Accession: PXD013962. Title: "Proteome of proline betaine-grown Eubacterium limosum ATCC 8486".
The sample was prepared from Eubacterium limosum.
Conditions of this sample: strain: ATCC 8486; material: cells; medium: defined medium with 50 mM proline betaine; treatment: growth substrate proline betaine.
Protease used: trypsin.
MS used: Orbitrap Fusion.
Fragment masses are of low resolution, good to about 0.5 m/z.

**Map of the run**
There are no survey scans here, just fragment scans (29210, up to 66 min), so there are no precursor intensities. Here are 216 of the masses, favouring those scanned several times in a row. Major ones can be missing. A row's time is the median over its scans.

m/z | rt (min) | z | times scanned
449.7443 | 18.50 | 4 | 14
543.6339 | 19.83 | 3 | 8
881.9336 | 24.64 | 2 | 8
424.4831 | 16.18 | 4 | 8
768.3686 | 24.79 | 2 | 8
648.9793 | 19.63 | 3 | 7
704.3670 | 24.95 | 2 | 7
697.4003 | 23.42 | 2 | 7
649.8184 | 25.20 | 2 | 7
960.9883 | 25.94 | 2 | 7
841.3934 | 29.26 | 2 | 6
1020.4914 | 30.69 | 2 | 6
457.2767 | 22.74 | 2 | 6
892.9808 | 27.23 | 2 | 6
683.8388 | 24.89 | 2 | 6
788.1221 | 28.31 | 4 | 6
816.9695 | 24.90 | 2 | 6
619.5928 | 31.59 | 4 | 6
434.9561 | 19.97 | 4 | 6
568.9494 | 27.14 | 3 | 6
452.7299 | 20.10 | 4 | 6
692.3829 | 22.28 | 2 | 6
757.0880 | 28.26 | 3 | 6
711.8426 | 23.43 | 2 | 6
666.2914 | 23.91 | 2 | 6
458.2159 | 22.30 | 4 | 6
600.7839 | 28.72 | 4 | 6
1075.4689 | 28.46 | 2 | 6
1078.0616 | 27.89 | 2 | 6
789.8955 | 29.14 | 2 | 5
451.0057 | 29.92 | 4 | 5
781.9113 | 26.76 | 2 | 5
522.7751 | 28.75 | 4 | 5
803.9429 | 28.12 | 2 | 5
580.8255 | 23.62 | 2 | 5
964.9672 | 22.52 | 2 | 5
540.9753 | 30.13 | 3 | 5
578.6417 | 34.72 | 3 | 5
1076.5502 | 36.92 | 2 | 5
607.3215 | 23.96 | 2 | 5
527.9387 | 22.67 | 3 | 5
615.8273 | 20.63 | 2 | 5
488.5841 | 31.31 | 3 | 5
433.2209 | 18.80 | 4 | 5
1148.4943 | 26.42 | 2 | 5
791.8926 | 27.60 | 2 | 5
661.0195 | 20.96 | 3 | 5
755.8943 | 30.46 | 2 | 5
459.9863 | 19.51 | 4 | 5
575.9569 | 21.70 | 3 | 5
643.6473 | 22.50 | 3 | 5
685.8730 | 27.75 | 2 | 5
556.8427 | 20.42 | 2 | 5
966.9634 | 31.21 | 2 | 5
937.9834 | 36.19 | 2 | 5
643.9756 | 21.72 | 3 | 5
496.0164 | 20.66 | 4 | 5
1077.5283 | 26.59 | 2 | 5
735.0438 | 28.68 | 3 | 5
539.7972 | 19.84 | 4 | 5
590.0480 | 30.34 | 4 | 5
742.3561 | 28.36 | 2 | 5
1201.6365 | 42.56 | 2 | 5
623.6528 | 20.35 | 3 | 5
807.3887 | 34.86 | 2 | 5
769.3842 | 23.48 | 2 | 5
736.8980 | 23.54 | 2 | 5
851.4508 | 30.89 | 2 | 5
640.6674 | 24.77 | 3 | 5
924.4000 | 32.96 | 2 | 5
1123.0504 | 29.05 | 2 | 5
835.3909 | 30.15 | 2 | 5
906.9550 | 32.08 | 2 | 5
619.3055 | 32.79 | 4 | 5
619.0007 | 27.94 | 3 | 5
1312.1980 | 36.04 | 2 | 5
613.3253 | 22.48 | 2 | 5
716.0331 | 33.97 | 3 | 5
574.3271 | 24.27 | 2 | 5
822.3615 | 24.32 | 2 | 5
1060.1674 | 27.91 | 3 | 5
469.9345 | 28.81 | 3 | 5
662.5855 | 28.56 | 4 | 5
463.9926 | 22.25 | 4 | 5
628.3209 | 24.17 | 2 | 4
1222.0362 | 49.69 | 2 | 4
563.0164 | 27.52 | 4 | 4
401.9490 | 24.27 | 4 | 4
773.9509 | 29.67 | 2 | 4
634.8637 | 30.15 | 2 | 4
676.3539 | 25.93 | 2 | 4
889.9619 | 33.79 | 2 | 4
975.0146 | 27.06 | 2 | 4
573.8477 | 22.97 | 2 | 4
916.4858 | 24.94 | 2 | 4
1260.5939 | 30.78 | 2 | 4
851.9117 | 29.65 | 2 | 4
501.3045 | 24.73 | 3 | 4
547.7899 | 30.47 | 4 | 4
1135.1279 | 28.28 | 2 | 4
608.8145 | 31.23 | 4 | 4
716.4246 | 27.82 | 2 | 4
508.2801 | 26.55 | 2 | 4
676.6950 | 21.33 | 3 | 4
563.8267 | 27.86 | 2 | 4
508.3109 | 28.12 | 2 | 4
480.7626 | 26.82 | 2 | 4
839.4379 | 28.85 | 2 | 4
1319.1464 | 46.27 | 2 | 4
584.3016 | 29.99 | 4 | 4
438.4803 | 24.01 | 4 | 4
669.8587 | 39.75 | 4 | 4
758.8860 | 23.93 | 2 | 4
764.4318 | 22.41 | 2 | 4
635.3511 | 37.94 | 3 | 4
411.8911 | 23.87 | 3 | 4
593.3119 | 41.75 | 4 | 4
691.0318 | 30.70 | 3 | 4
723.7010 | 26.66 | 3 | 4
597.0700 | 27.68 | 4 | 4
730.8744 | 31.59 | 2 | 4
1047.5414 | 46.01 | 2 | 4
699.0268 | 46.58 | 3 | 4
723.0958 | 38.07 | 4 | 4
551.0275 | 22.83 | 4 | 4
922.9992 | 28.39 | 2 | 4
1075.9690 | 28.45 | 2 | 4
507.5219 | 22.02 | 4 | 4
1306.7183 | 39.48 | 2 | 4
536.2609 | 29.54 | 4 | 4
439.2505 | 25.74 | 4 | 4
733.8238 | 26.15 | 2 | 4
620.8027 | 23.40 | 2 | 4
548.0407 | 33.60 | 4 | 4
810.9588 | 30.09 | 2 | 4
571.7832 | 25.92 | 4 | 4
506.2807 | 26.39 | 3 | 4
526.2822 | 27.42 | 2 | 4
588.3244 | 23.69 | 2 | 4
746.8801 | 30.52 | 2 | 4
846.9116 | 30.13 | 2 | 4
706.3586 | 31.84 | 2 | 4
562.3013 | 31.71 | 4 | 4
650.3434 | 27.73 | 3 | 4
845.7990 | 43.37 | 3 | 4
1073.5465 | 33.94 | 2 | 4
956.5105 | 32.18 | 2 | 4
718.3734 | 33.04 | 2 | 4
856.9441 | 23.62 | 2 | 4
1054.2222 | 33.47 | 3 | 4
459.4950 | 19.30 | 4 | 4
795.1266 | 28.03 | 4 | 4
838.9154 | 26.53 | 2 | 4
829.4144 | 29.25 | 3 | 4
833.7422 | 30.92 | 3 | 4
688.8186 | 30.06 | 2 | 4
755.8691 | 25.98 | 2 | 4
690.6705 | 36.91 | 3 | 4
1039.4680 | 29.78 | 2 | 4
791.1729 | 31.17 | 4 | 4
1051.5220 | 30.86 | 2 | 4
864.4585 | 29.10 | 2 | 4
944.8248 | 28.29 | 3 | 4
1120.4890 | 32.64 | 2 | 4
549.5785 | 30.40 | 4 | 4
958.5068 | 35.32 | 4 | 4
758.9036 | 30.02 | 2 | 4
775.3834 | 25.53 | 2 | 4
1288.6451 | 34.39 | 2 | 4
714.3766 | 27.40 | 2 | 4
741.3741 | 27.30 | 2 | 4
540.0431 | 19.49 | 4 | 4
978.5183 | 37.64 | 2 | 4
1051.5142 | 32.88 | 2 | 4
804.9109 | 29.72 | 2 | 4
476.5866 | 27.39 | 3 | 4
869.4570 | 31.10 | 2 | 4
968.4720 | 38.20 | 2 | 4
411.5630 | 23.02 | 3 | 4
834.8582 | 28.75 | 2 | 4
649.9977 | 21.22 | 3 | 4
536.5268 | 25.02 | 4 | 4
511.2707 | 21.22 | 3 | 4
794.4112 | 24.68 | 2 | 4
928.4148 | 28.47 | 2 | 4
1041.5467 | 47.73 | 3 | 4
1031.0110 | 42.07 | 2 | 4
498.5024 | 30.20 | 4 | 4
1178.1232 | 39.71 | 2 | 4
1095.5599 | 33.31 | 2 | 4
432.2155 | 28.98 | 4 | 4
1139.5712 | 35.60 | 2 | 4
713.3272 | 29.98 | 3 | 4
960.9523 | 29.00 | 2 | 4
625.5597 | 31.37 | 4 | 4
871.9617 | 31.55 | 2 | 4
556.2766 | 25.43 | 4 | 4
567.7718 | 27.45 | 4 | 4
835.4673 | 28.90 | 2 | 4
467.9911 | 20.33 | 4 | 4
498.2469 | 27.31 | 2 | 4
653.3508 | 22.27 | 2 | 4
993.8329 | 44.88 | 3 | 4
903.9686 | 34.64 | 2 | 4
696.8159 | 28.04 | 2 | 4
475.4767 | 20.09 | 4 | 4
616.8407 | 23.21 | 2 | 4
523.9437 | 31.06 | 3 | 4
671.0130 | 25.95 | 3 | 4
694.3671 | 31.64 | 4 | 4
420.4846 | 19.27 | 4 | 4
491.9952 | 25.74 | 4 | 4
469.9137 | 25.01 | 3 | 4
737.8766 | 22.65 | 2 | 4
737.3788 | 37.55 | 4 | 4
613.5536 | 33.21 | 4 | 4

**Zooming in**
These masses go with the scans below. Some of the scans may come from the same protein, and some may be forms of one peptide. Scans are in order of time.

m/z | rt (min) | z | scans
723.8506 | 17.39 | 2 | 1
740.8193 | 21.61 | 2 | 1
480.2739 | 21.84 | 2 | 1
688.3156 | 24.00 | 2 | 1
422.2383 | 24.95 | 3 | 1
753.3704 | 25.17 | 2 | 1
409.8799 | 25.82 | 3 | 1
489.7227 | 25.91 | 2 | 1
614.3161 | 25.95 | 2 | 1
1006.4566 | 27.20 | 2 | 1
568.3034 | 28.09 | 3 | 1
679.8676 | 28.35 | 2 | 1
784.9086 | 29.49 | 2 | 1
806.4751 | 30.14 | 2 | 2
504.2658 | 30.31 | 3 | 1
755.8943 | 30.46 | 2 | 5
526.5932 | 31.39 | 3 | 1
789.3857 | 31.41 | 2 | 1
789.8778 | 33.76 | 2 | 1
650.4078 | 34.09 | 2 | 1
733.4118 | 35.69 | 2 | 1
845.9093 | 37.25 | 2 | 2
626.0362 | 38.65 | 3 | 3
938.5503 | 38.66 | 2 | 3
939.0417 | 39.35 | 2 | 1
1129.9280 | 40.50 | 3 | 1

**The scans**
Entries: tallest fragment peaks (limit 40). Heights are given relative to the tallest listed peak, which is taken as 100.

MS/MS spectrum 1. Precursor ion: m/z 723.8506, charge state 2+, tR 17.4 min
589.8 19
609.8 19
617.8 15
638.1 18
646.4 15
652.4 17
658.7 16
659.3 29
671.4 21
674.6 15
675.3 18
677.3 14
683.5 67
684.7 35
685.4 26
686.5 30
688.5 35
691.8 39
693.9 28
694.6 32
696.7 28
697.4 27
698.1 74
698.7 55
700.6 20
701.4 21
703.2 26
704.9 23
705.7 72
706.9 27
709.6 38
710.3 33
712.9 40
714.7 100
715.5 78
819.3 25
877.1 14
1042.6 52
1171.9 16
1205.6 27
Peak labels: 685.4 b6+; 714.7 precursor-H2O++; 819.3 y7+; 1042.6 b9+; 1205.6 y10+
Assignment: IQEEKGEIDEEK
Confidence: good
Protein: Glutamine amidotransferase family protein (B2M23_05640, A0AAC9QSS7)

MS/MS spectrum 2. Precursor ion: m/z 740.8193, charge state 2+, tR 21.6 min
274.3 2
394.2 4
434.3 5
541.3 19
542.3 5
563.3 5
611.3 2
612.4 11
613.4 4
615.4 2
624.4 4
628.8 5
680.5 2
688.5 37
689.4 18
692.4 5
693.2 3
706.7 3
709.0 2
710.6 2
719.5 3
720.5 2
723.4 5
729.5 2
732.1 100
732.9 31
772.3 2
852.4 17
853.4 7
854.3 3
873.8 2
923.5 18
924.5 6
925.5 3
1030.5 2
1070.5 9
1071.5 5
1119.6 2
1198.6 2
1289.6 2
Peak labels: 274.3 y2+; 394.2 b4-NH3+; 434.3 y3+; 541.3 b5-NH3+; 542.3 b5-NH3+ isotope; 563.3 y4+; 611.3 b6-H2O+; 612.4 b6-NH3+; 613.4 b6-NH3+ isotope; 692.4 y5+; 693.2 y5+ isotope; 732.1 precursor-H2O++; 772.3 b7-NH3+; 852.4 y6+; 853.4 y6+ isotope; 923.5 y7+; 924.5 y7+ isotope; 1030.5 b9-NH3+; 1070.5 y8+; 1071.5 y8+ isotope; 1198.6 y9+; 1289.6 b11-NH3+
Assignment: QPGQFAC[+57.0215]EEC[+57.0215]VR
Confidence: firm
Protein: Phosphate propanoyltransferase (PTZ04_17065, A0ABT5USW4)

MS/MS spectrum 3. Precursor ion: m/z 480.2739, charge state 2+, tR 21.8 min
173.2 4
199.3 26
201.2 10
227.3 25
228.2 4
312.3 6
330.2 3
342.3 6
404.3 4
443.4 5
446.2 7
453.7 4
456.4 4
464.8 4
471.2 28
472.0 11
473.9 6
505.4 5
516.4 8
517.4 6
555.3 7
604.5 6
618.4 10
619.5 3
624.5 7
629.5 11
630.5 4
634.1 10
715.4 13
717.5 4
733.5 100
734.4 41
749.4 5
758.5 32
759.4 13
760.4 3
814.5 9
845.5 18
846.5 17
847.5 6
Peak labels: 199.3 a2+; 227.3 b2+; 342.3 b3+; 404.3 y3+; 443.4 b4+; 471.2 precursor-H2O++; 618.4 y5+; 619.5 y5+ isotope; 715.4 y6-H2O+; 733.5 y6+; 734.4 y6+ isotope; 846.5 y7+; 847.5 y7+ isotope
Assignment: ILDTLQEK
Confidence: firm
Protein: Indolepyruvate oxidoreductase subunit beta (B2M23_17050, A0AAC9W4G2)

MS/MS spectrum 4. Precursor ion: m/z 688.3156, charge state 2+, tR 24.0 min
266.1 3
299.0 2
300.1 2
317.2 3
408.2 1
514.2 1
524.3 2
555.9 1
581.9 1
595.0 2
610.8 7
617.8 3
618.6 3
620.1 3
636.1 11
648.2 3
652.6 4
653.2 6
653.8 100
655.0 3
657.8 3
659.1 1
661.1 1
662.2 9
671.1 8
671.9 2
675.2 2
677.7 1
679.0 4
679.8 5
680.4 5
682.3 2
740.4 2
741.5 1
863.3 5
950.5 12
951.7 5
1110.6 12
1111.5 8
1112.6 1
Peak labels: 266.1 b2+; 524.3 y4+; 610.8 y10-H2O++; 620.1 y10++; 636.1 b5+; 653.2 y5+; 740.4 y6+; 741.5 y6+ isotope; 950.5 y8+; 951.7 y8+ isotope; 1110.6 y9+; 1111.5 y9+ isotope
Assignment: HQC[+57.0215]PISEAMFR
Confidence: firm
Protein: L-serine dehydratase (B2M23_10525, A0AAC9QU40)

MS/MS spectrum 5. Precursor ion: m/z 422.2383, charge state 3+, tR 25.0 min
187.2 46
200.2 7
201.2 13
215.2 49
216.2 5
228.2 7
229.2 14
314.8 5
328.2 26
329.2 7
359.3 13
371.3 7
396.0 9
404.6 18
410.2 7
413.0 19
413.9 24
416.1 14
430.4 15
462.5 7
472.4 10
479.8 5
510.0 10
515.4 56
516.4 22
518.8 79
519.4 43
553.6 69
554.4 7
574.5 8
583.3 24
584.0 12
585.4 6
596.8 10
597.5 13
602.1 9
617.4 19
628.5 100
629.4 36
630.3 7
Peak labels: 201.2 a2+; 229.2 b2+; 359.3 y3+; 430.4 y4+; 462.5 y9++; 518.8 y10++; 574.5 y11-H2O++; 583.3 y11++
Assignment: VELDHGAIAALR
Confidence: firm
Protein: Phosphate propanoyltransferase (PTZ04_17065, A0ABT5USW4)

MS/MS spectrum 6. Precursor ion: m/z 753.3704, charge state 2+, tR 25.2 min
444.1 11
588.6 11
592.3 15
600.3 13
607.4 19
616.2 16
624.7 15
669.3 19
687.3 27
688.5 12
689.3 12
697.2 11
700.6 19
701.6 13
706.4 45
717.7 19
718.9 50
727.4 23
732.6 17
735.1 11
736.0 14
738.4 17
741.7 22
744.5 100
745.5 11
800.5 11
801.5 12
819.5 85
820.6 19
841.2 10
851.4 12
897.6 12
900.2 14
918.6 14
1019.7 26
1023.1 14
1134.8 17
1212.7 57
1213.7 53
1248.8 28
Peak labels: 588.6 b6+; 592.3 y5+; 669.3 b7-H2O+; 687.3 b7+; 688.5 b7+ isotope; 706.4 y6+; 744.5 precursor-H2O++; 800.5 b8+; 801.5 y7-H2O+; 819.5 y7+; 820.6 y7+ isotope; 897.6 b9-NH3+; 918.6 y8+; 1019.7 y9+; 1134.8 y10+; 1248.8 y12+
Assignment: AWGGDTVLNTQTSR
Confidence: firm
Protein: Phage tail protein (B2M23_11365, A0AAC9QY15)

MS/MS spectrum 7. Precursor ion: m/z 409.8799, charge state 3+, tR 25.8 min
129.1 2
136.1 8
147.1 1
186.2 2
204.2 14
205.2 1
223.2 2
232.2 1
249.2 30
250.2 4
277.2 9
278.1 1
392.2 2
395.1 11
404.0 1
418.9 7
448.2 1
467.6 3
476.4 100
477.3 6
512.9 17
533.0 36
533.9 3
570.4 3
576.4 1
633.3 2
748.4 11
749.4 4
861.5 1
Peak labels: 136.1 Imm-Y; 204.2 y2+; 249.2 a2+; 277.2 b2+; 392.2 b3+; 418.9 y7++; 476.4 y8++; 512.9 b8++; 533.0 y9++; 576.4 y5+
Assignment: YIDFLKEDGK
Confidence: firm
Protein: Indolepyruvate oxidoreductase subunit beta (B2M23_17050, A0AAC9W4G2)

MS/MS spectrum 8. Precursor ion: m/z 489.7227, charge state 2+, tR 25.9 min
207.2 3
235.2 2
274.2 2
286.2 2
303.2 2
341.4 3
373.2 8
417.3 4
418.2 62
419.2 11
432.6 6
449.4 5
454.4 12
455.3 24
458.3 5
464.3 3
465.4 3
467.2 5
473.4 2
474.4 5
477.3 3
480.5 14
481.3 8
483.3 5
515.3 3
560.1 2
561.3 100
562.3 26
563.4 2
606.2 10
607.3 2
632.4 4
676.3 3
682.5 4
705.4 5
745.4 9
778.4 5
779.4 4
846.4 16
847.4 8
Peak labels: 274.2 b3+; 286.2 y3-NH3+; 303.2 y3+; 373.2 b4+; 418.2 y4+; 419.2 y4+ isotope; 480.5 precursor-H2O++; 561.3 b6+; 562.3 b6+ isotope; 606.2 y6+; 607.3 y6+ isotope; 676.3 b7+; 705.4 y7+; 846.4 b9+; 847.4 b9+ isotope
Assignment: AMAVGMDAVN
Confidence: firm
Protein: Indolepyruvate oxidoreductase subunit beta (B2M23_17050, A0AAC9W4G2)

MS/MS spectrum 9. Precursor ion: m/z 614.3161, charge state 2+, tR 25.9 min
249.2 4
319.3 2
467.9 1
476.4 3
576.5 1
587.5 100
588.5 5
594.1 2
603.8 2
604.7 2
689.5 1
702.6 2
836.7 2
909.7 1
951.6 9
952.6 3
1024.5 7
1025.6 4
Peak labels: 249.2 a2+; 319.3 y3+; 476.4 y8++; 836.7 y7+; 951.6 y8+; 952.6 y8+ isotope; 1024.5 b8+; 1025.6 b8+ isotope
Assignment: YIDFLKEDGK
Confidence: firm
Protein: Indolepyruvate oxidoreductase subunit beta (B2M23_17050, A0AAC9W4G2)

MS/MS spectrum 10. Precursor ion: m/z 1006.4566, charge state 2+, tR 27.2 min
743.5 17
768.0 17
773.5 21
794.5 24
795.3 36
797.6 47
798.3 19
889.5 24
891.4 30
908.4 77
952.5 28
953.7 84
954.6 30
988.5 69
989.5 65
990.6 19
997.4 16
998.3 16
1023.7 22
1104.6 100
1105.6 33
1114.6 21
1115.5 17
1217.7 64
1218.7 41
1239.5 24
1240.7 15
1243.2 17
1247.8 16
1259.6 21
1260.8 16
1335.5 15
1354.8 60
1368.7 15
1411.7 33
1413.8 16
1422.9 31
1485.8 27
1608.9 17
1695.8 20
Peak labels: 743.5 y14++; 773.5 y8+; 795.3 b6+; 889.5 y16++; 891.4 b7-NH3+; 908.4 b7+; 989.5 y10+; 990.6 y10+ isotope; 997.4 precursor-H2O++; 1104.6 y11+; 1105.6 y11+ isotope; 1217.7 y12+; 1218.7 y12+ isotope; 1239.5 b10+; 1240.7 b10+ isotope; 1354.8 y13+; 1368.7 b11+; 1485.8 y14+; 1695.8 b15+
Assignment: YAYEMHIDTDEANAAGLK
Confidence: firm
Protein: Phosphate propanoyltransferase (PTZ04_17065, A0ABT5USW4)

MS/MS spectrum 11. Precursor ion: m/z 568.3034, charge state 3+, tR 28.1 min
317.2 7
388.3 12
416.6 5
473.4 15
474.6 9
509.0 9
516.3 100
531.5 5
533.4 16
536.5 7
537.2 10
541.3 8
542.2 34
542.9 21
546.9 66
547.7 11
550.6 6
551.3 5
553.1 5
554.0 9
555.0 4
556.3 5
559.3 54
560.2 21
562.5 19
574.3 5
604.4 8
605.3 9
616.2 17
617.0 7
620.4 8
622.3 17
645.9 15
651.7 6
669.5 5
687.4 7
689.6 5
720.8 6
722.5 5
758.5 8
Peak labels: 317.2 y3+; 388.3 b3+; 473.4 b8++; 509.0 b9++; 542.2 y10++; 562.5 precursor-H2O+++; 620.4 b5+; 669.5 y6-H2O+; 687.4 y6+; 722.5 b13++; 758.5 y7+
Assignment: HIHMTPDIAEQLGLK
Confidence: firm
Protein: Phosphate propanoyltransferase (PTZ04_17065, A0ABT5USW4)

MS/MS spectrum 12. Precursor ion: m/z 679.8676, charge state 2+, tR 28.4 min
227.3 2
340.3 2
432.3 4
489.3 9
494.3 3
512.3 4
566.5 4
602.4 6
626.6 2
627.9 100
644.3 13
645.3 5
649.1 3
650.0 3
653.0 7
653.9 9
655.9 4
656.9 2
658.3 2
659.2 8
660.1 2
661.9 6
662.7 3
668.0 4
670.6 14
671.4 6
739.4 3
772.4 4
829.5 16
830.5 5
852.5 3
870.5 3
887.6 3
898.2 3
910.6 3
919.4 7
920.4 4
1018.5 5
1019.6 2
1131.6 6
Peak labels: 432.3 y4+; 489.3 y5+; 512.3 b5-H2O+; 602.4 y6+; 644.3 b7+; 645.3 b7+ isotope; 670.6 precursor-H2O++; 739.4 b8-H2O+; 772.4 y8+; 829.5 y9+; 830.5 y9+ isotope; 852.5 b9-H2O+; 870.5 b9+
Assignment: ELTSVGGLIGGEAR
Confidence: good
Protein: L-serine dehydratase (B2M23_10525, A0AAC9QU40)

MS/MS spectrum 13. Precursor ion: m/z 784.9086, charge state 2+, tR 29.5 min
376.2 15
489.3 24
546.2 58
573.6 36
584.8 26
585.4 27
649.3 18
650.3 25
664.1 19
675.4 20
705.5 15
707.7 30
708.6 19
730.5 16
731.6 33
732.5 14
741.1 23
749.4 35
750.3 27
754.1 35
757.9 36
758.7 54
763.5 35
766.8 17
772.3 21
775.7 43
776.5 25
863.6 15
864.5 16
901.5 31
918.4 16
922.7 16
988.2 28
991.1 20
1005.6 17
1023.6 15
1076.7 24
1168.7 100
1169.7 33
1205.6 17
Peak labels: 489.3 y4+; 546.2 y5+; 584.8 y11++; 650.3 b7-H2O+; 664.1 y13++; 675.4 y6+; 763.5 b8-H2O+; 775.7 precursor-H2O++; 901.5 y8+; 1005.6 b10-H2O+; 1023.6 b10+; 1168.7 y11+; 1169.7 y11+ isotope
Assignment: LEGTPGLILEGPC[+57.0215]GR
Confidence: good
Protein: Phosphate propanoyltransferase (PTZ04_17065, A0ABT5USW4)

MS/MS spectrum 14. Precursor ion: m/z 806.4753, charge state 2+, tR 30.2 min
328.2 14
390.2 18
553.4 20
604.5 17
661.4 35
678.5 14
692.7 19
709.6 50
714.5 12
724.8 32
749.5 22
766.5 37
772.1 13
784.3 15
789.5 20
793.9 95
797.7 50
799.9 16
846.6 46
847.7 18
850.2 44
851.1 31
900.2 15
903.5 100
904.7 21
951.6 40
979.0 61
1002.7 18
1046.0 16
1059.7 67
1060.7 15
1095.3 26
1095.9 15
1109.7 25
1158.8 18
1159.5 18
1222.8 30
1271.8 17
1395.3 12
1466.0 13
Peak labels: 390.2 y4+; 553.4 b5+; 604.5 y6+; 661.4 y7+; 709.6 b7+; 749.5 b8-NH3+ or y16++; 766.5 b8+; 789.5 y8+; 797.7 precursor-H2O++; 846.6 y9+; 847.7 y9+ isotope; 903.5 y10+; 904.7 y10+ isotope; 951.6 b10+; 1002.7 y11+; 1059.7 y12+; 1060.7 y12+ isotope; 1109.7 b12+; 1158.8 y13+; 1222.8 b13+; 1271.8 y14+; 1466.0 b16+
Assignment: NILLVGVGGQGTITAAK
Confidence: firm
Protein: Indolepyruvate oxidoreductase subunit beta (B2M23_17050, A0AAC9W4G2)

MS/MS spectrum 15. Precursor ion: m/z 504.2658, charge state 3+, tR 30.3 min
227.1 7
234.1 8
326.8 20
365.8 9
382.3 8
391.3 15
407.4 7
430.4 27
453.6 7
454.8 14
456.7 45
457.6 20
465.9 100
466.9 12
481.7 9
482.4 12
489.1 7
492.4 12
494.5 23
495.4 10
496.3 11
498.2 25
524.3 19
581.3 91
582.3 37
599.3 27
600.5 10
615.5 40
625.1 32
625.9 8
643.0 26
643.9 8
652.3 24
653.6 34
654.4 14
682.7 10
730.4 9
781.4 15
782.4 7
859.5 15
Peak labels: 227.1 b2+; 326.8 y6++; 365.8 b7++; 382.3 y7-H2O++; 391.3 y7++; 430.4 b8++; 456.7 y8++; 465.9 b9++; 494.5 b10++; 524.3 y4+; 581.3 y5+; 582.3 y5+ isotope; 599.3 b6+; 600.5 b6+ isotope; 643.0 y12++; 652.3 y6+; 682.7 b13++; 730.4 b7+; 781.4 y7+; 782.4 y7+ isotope; 859.5 b8+
Assignment: LLTTGLMEAGYDVK
Confidence: good
Protein: Indolepyruvate oxidoreductase subunit beta (B2M23_17050, A0AAC9W4G2)

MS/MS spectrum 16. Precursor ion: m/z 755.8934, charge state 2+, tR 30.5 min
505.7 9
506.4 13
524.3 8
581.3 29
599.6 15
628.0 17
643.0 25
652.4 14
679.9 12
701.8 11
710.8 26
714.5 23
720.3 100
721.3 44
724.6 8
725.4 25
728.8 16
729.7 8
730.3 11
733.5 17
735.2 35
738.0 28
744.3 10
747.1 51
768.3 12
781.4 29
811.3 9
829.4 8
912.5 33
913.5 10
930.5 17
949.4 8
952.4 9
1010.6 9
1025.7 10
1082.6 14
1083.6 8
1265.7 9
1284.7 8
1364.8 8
The same neutral mass as scan 15, in a different charge state and at about the same time. Shared peaks include that scan's b6+, y4+, y5+, y6+, y7+ and y12++.
Peak labels: 506.4 y4-H2O+; 524.3 y4+; 581.3 y5+; 599.6 b6+; 643.0 y12++; 652.4 y6+; 747.1 precursor-H2O++; 781.4 y7+; 912.5 y8+; 913.5 y8+ isotope; 930.5 b9+; 1025.7 y9+; 1082.6 y10+; 1083.6 y10+ isotope; 1265.7 b12+; 1284.7 y12+; 1364.8 b13+
Assignment: LLTTGLMEAGYDVK
Confidence: firm
Protein: Indolepyruvate oxidoreductase subunit beta (B2M23_17050, A0AAC9W4G2)

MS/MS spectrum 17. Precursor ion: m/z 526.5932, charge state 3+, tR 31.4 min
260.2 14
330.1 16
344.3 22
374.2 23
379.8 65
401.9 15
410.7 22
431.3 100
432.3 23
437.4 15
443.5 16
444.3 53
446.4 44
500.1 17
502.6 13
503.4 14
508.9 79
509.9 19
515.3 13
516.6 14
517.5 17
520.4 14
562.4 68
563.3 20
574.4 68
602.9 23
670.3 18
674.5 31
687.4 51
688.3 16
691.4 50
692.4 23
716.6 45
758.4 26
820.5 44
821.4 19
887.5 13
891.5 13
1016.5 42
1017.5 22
Peak labels: 260.2 y2+; 344.3 b7++; 374.2 y3+; 379.8 b8++; 401.9 y7-H2O++; 410.7 y7++; 431.3 y4+; 432.3 y4+ isotope; 437.4 y8-H2O++; 444.3 b9++; 446.4 y8++; 508.9 b10++; 562.4 y5+; 563.3 y5+ isotope; 574.4 b11++ or b6+; 602.9 b12++; 674.5 y13++; 687.4 b7+; 688.3 b7+ isotope; 691.4 y6+; 692.4 y6+ isotope; 716.6 b14++; 758.4 b8+; 820.5 y7+; 821.4 y7+ isotope; 887.5 b9+; 891.5 y8+; 1016.5 b10+; 1017.5 b10+ isotope
Assignment: VMNASALAEEMGNLK
Confidence: firm
Protein: Indolepyruvate oxidoreductase subunit beta (B2M23_17050, A0AAC9W4G2)

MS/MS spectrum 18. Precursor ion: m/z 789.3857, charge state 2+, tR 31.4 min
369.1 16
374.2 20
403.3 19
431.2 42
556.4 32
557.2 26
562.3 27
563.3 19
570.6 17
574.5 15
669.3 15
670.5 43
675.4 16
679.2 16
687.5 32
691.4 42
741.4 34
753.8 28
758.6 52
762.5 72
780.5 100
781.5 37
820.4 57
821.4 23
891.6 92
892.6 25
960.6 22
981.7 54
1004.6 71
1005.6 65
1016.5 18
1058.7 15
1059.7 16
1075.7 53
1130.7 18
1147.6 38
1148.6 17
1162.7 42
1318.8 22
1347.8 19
Same neutral mass as scan 17, at another charge and at about the same time. The peaks in common include that scan's b8+, b10+, y3+, y4+, y5+, y6+, y7+ and y8+.
Peak labels: 374.2 y3+; 431.2 y4+; 556.4 b6-H2O+; 562.3 y5+; 574.5 b6+; 669.3 b7-H2O+; 687.5 b7+; 691.4 y6+; 758.6 b8+; 780.5 precursor-H2O++; 820.4 y7+; 821.4 y7+ isotope; 891.6 y8+; 892.6 y8+ isotope; 1004.6 y9+; 1016.5 b10+; 1058.7 y10-NH3+; 1075.7 y10+; 1130.7 b11-NH3+; 1147.6 b11+; 1148.6 b11+ isotope; 1162.7 y11+; 1318.8 b13+; 1347.8 y13+
Assignment: VMNASALAEEMGNLK
Confidence: firm
Protein: Indolepyruvate oxidoreductase subunit beta (B2M23_17050, A0AAC9W4G2)

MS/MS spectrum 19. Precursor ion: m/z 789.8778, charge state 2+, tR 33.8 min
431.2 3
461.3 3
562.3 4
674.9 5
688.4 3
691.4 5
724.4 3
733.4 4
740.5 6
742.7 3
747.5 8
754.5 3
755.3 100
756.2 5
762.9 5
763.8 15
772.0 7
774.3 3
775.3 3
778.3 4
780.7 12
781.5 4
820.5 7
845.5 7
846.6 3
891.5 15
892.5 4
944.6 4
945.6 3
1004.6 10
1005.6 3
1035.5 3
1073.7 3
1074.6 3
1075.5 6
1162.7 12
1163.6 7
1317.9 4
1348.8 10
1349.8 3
Against scan 17, this peptide measures about 0.98 Da heavier. Shared peaks include that scan's y4+, y5+, y6+, y7+, y8+ and y13++.
Peak labels: 431.2 y4+; 562.3 y5+; 674.9 y13++; 688.4 b7+; 691.4 y6+; 740.5 y14++; 780.7 precursor-H2O++; 820.5 y7+; 891.5 y8+; 892.5 y8+ isotope; 1004.6 y9+; 1005.6 y9+ isotope; 1075.5 y10+; 1162.7 y11+; 1163.6 y11+ isotope; 1348.8 y13+; 1349.8 y13+ isotope
Assignment: VMN[+0.9840]ASALAEEMGNLK
Confidence: good
Protein: Indolepyruvate oxidoreductase subunit beta (B2M23_17050, A0AAC9W4G2)

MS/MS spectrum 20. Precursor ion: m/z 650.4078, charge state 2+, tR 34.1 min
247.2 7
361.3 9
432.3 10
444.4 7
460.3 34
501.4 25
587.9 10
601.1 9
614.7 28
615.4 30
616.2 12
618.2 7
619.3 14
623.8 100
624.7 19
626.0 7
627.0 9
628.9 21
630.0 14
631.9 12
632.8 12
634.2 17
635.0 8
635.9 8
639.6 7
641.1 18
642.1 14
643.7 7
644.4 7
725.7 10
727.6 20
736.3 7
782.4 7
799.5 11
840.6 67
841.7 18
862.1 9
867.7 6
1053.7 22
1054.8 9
Peak labels: 247.2 b2+; 361.3 b3+; 432.3 a4+; 444.4 y4+; 460.3 b4+; 501.4 y5+; 601.1 y11++; 727.6 y7+; 782.4 b7-NH3+; 799.5 b7+; 840.6 y8+; 841.7 y8+ isotope; 1053.7 y10+; 1054.8 y10+ isotope
Assignment: VM[+15.9949]NVILLGAIIK
Confidence: firm
Protein: Indolepyruvate oxidoreductase subunit beta (B2M23_17050, A0AAC9W4G2)

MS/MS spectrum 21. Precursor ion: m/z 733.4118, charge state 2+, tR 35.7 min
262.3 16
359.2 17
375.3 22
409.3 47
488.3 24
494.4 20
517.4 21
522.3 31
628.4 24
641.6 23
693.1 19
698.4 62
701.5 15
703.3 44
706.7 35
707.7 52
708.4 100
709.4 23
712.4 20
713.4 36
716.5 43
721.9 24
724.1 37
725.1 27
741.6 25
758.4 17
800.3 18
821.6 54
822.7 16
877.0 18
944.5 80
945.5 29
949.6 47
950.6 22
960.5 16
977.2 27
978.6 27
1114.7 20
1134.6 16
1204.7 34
Peak labels: 262.3 y2+; 375.3 y3+; 488.3 y4+; 517.4 b5+; 628.4 b7-NH3+; 641.6 y12++; 708.4 y6+; 709.4 y6+ isotope; 724.1 precursor-H2O++; 758.4 b8+; 821.6 y7+; 822.7 y7+ isotope; 949.6 y9+; 950.6 y9+ isotope; 960.5 b10-H2O+; 978.6 b10+; 1134.6 y11+; 1204.7 b12+
Assignment: ALFNAGAIGYIISR
Confidence: firm
Protein: L-serine dehydratase (B2M23_10525, A0AAC9QU40)

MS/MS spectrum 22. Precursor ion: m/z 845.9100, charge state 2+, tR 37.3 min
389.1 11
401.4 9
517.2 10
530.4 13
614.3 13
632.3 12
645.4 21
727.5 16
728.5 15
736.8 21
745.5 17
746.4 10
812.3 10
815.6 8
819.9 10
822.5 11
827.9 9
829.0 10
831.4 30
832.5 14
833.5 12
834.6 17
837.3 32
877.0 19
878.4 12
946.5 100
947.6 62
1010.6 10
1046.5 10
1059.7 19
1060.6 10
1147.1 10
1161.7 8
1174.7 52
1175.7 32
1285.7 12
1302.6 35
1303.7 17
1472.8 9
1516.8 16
Peak labels: 389.1 b4+; 401.4 y3+; 517.2 b5+; 530.4 y4+; 614.3 b6-H2O+; 632.3 b6+; 645.4 y5+; 736.8 y12++; 745.5 b7+; 746.4 b7+ isotope; 831.4 y6+; 832.5 y6+ isotope; 837.3 precursor-H2O++; 946.5 y7+; 947.6 y7+ isotope; 1046.5 b9+; 1059.7 y8+; 1060.6 y8+ isotope; 1174.7 y9+; 1175.7 y9+ isotope; 1285.7 y10-NH3+; 1302.6 y10+; 1303.7 y10+ isotope; 1472.8 y12+; 1516.8 b13+
Assignment: SMGLQDIDWDEIIR
Confidence: firm
Protein: Indolepyruvate oxidoreductase subunit beta (B2M23_17050, A0AAC9W4G2)

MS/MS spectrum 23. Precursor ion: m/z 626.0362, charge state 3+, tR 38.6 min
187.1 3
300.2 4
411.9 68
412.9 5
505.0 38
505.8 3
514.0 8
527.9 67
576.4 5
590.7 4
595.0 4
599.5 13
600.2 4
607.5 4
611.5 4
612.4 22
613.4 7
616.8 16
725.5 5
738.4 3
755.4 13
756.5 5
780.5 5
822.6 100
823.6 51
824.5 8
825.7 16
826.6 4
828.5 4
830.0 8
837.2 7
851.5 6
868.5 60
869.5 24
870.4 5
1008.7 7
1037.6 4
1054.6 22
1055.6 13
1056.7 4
Peak labels: 187.1 y2-NH3+; 300.2 y3-NH3+; 411.9 y8++; 505.0 y9++; 527.9 b9++; 576.4 b10++; 612.4 y6+; 613.4 y6+ isotope; 725.5 y7+; 738.4 b7-NH3+; 755.4 b7+; 756.5 b7+ isotope; 780.5 b14++; 822.6 y8+; 823.6 y8+ isotope; 825.7 y15++; 837.2 b15++; 851.5 b8-NH3+; 868.5 b8+; 869.5 b8+ isotope; 1008.7 y9+; 1037.6 b9-NH3+; 1054.6 b9+; 1055.6 b9+ isotope
Assignment: IIVNDAEIWPLPVVIGK
Confidence: good
Protein: Indolepyruvate oxidoreductase subunit beta (B2M23_17050, A0AAC9W4G2)

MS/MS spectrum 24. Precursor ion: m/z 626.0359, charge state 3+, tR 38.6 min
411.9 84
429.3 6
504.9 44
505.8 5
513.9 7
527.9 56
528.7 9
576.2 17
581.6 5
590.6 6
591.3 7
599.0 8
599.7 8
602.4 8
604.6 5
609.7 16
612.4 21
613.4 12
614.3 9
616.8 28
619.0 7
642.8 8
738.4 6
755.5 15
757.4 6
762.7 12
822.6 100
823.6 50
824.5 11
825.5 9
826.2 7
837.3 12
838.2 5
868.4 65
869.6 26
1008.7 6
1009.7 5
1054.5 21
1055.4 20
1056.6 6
The same precursor as scan 23 and at about the same time. Recurring here: scan 23's b9++, b10++, b15++, y6+, y8+, y8++, y9+ and y9++.
Peak labels: 411.9 y8++; 504.9 y9++; 527.9 b9++; 576.2 b10++; 612.4 y6+; 738.4 b7-NH3+; 755.5 b7+; 822.6 y8+; 823.6 y8+ isotope; 837.3 b15++; 868.4 b8+; 869.6 b8+ isotope; 1008.7 y9+; 1009.7 y9+ isotope; 1054.5 b9+
Assignment: IIVNDAEIWPLPVVIGK
Confidence: good
Protein: Indolepyruvate oxidoreductase subunit beta (B2M23_17050, A0AAC9W4G2)

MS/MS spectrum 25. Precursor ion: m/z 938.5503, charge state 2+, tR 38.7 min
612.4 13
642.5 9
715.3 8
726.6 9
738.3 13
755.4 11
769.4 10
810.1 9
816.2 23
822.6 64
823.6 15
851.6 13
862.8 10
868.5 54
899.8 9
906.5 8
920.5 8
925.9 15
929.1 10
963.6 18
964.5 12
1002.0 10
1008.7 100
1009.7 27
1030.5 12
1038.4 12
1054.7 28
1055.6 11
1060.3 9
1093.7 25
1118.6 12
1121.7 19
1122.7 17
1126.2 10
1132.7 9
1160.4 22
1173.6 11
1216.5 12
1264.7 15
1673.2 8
The same neutral mass as scan 24, in a different charge state and at about the same time. Recurring here: scan 24's b7+, b8+, b9+, y6+, y8+ and y9+.
Peak labels: 612.4 y6+; 738.3 b7-NH3+; 755.4 b7+; 822.6 y8+; 823.6 y8+ isotope; 851.6 b8-NH3+; 868.5 b8+; 1008.7 y9+; 1009.7 y9+ isotope; 1054.7 b9+; 1055.6 b9+ isotope; 1121.7 y10+; 1122.7 y10+ isotope; 1264.7 b11+
Assignment: IIVNDAEIWPLPVVIGK
Confidence: good
Protein: Indolepyruvate oxidoreductase subunit beta (B2M23_17050, A0AAC9W4G2)

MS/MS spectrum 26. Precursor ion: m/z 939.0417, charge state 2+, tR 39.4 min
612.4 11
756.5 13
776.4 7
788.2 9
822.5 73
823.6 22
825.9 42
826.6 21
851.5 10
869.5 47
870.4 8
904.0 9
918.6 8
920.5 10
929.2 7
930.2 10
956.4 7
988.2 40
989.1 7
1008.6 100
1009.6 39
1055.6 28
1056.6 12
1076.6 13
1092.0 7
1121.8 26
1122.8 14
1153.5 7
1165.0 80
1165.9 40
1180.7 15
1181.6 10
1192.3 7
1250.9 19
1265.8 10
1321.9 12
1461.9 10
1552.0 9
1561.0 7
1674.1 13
Compared with scan 23, the neutral mass is about 0.98 Da heavier. Recurring here: that scan's y6+, y8+, y9+ and y15++.
Peak labels: 612.4 y6+; 756.5 b7+; 776.4 y14++; 822.5 y8+; 823.6 y8+ isotope; 825.9 y15++; 851.5 b8-H2O+; 869.5 b8+; 870.4 b8+ isotope; 930.2 precursor-H2O++; 1008.6 y9+; 1009.6 y9+ isotope; 1055.6 b9+; 1056.6 b9+ isotope; 1121.8 y10+; 1122.8 y10+ isotope; 1250.9 y11+; 1265.8 b11+; 1321.9 y12+; 1461.9 b13+; 1552.0 y14+; 1561.0 b14+; 1674.1 b15+
Assignment: IIVN[+0.9840]DAEIWPLPVVIGK
Confidence: good
Protein: Indolepyruvate oxidoreductase subunit beta (B2M23_17050, A0AAC9W4G2)

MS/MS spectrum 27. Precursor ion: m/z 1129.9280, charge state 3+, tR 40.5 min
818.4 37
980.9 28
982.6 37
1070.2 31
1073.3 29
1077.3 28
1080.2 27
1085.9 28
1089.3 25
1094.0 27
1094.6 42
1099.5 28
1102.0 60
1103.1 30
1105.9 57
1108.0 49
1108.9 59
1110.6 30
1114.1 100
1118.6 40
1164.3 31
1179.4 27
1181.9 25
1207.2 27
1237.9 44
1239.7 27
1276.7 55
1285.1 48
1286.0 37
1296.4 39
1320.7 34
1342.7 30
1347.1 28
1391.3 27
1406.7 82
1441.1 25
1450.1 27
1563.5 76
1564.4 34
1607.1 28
Peak labels: 818.4 y7+; 1099.5 b18-NH3++ or b18-H2O++; 1108.0 b18++; 1342.7 b22++; 1406.7 b23++; 1450.1 b24++ or y12+; 1607.1 b27++
Assignment: ILN[+0.9840]LLNQKPLC[+57.0215]VC[+57.0215]EIEYLLELNQSNLSR
Confidence: speculative
Close rivals: ILNLLN[+0.9840]QKPLC[+57.0215]VC[+57.0215]EIEYLLELNQSNLSR [speculative]; ILNLLNQ[+0.9840]KPLC[+57.0215]VC[+57.0215]EIEYLLELNQSNLSR [speculative]
The doubt is over which residue is modified.
Protein: Transcriptional regulator (B2M23_04335, A0AAC9W2D6), if the peptide is right

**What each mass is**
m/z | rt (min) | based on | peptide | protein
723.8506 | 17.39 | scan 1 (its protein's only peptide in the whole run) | IQEEKGEIDEEK | Glutamine amidotransferase family protein (A0AAC9QSS7) (rests on one peptide)
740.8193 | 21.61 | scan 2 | QPGQFAC[+57.0215]EEC[+57.0215]VR | Phosphate propanoyltransferase (A0ABT5USW4)
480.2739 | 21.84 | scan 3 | ILDTLQEK | Indolepyruvate oxidoreductase subunit beta (A0AAC9W4G2)
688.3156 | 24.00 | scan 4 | HQC[+57.0215]PISEAMFR | L-serine dehydratase (A0AAC9QU40)
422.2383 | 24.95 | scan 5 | VELDHGAIAALR | Phosphate propanoyltransferase (A0ABT5USW4)
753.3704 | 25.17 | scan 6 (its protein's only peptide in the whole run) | AWGGDTVLNTQTSR | Phage tail protein (A0AAC9QY15) (rests on one peptide)
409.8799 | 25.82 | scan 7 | YIDFLKEDGK | Indolepyruvate oxidoreductase subunit beta (A0AAC9W4G2)
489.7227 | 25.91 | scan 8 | AMAVGMDAVN | Indolepyruvate oxidoreductase subunit beta (A0AAC9W4G2)
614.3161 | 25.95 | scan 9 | YIDFLKEDGK | Indolepyruvate oxidoreductase subunit beta (A0AAC9W4G2)
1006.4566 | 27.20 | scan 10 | YAYEMHIDTDEANAAGLK | Phosphate propanoyltransferase (A0ABT5USW4)
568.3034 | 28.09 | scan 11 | HIHMTPDIAEQLGLK | Phosphate propanoyltransferase (A0ABT5USW4)
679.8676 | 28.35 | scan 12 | ELTSVGGLIGGEAR | L-serine dehydratase (A0AAC9QU40)
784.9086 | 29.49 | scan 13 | LEGTPGLILEGPC[+57.0215]GR | Phosphate propanoyltransferase (A0ABT5USW4)
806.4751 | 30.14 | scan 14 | NILLVGVGGQGTITAAK | Indolepyruvate oxidoreductase subunit beta (A0AAC9W4G2)
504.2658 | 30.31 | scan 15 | LLTTGLMEAGYDVK | Indolepyruvate oxidoreductase subunit beta (A0AAC9W4G2)
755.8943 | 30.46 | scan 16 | LLTTGLMEAGYDVK | Indolepyruvate oxidoreductase subunit beta (A0AAC9W4G2)
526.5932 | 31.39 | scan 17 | VMNASALAEEMGNLK | Indolepyruvate oxidoreductase subunit beta (A0AAC9W4G2)
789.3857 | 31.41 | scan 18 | VMNASALAEEMGNLK | Indolepyruvate oxidoreductase subunit beta (A0AAC9W4G2)
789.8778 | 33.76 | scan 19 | VMN[+0.9840]ASALAEEMGNLK | Indolepyruvate oxidoreductase subunit beta (A0AAC9W4G2)
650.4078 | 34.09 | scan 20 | VM[+15.9949]NVILLGAIIK | Indolepyruvate oxidoreductase subunit beta (A0AAC9W4G2)
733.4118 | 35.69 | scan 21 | ALFNAGAIGYIISR | L-serine dehydratase (A0AAC9QU40)
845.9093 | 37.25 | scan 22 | SMGLQDIDWDEIIR | Indolepyruvate oxidoreductase subunit beta (A0AAC9W4G2)
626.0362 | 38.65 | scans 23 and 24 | IIVNDAEIWPLPVVIGK | Indolepyruvate oxidoreductase subunit beta (A0AAC9W4G2)
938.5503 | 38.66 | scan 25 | IIVNDAEIWPLPVVIGK | Indolepyruvate oxidoreductase subunit beta (A0AAC9W4G2)
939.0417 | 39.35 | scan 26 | IIVN[+0.9840]DAEIWPLPVVIGK | Indolepyruvate oxidoreductase subunit beta (A0AAC9W4G2)
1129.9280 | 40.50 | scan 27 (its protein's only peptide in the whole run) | ILN[+0.9840]LLNQKPLC[+57.0215]VC[+57.0215]EIEYLLELNQSNLSR (only a guess) | Transcriptional regulator (A0AAC9W2D6), if the peptide is right (rests on one peptide)

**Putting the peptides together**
- Scans 2, 5, 10, 11 and 13: 5 peptides of Phosphate propanoyltransferase (PTZ04_17065, A0ABT5USW4). These scans cover residues 64-75, 120-161 and 189-206 of its 219 residues.
- Scans 3, 7, 8, 9, 14, 15, 16, 17, 18, 19, 20, 22, 23, 24, 25 and 26: 9 peptides of Indolepyruvate oxidoreductase subunit beta (B2M23_17050, A0AAC9W4G2). These scans cover residues 5-35, 83-109, 116-123, 128-168 and 182-191 of its 191 residues.
- Scans 4, 12 and 21: 3 peptides of L-serine dehydratase (B2M23_10525, A0AAC9QU40). These scans cover residues 16-26, 61-74 and 144-157 of its 298 residues.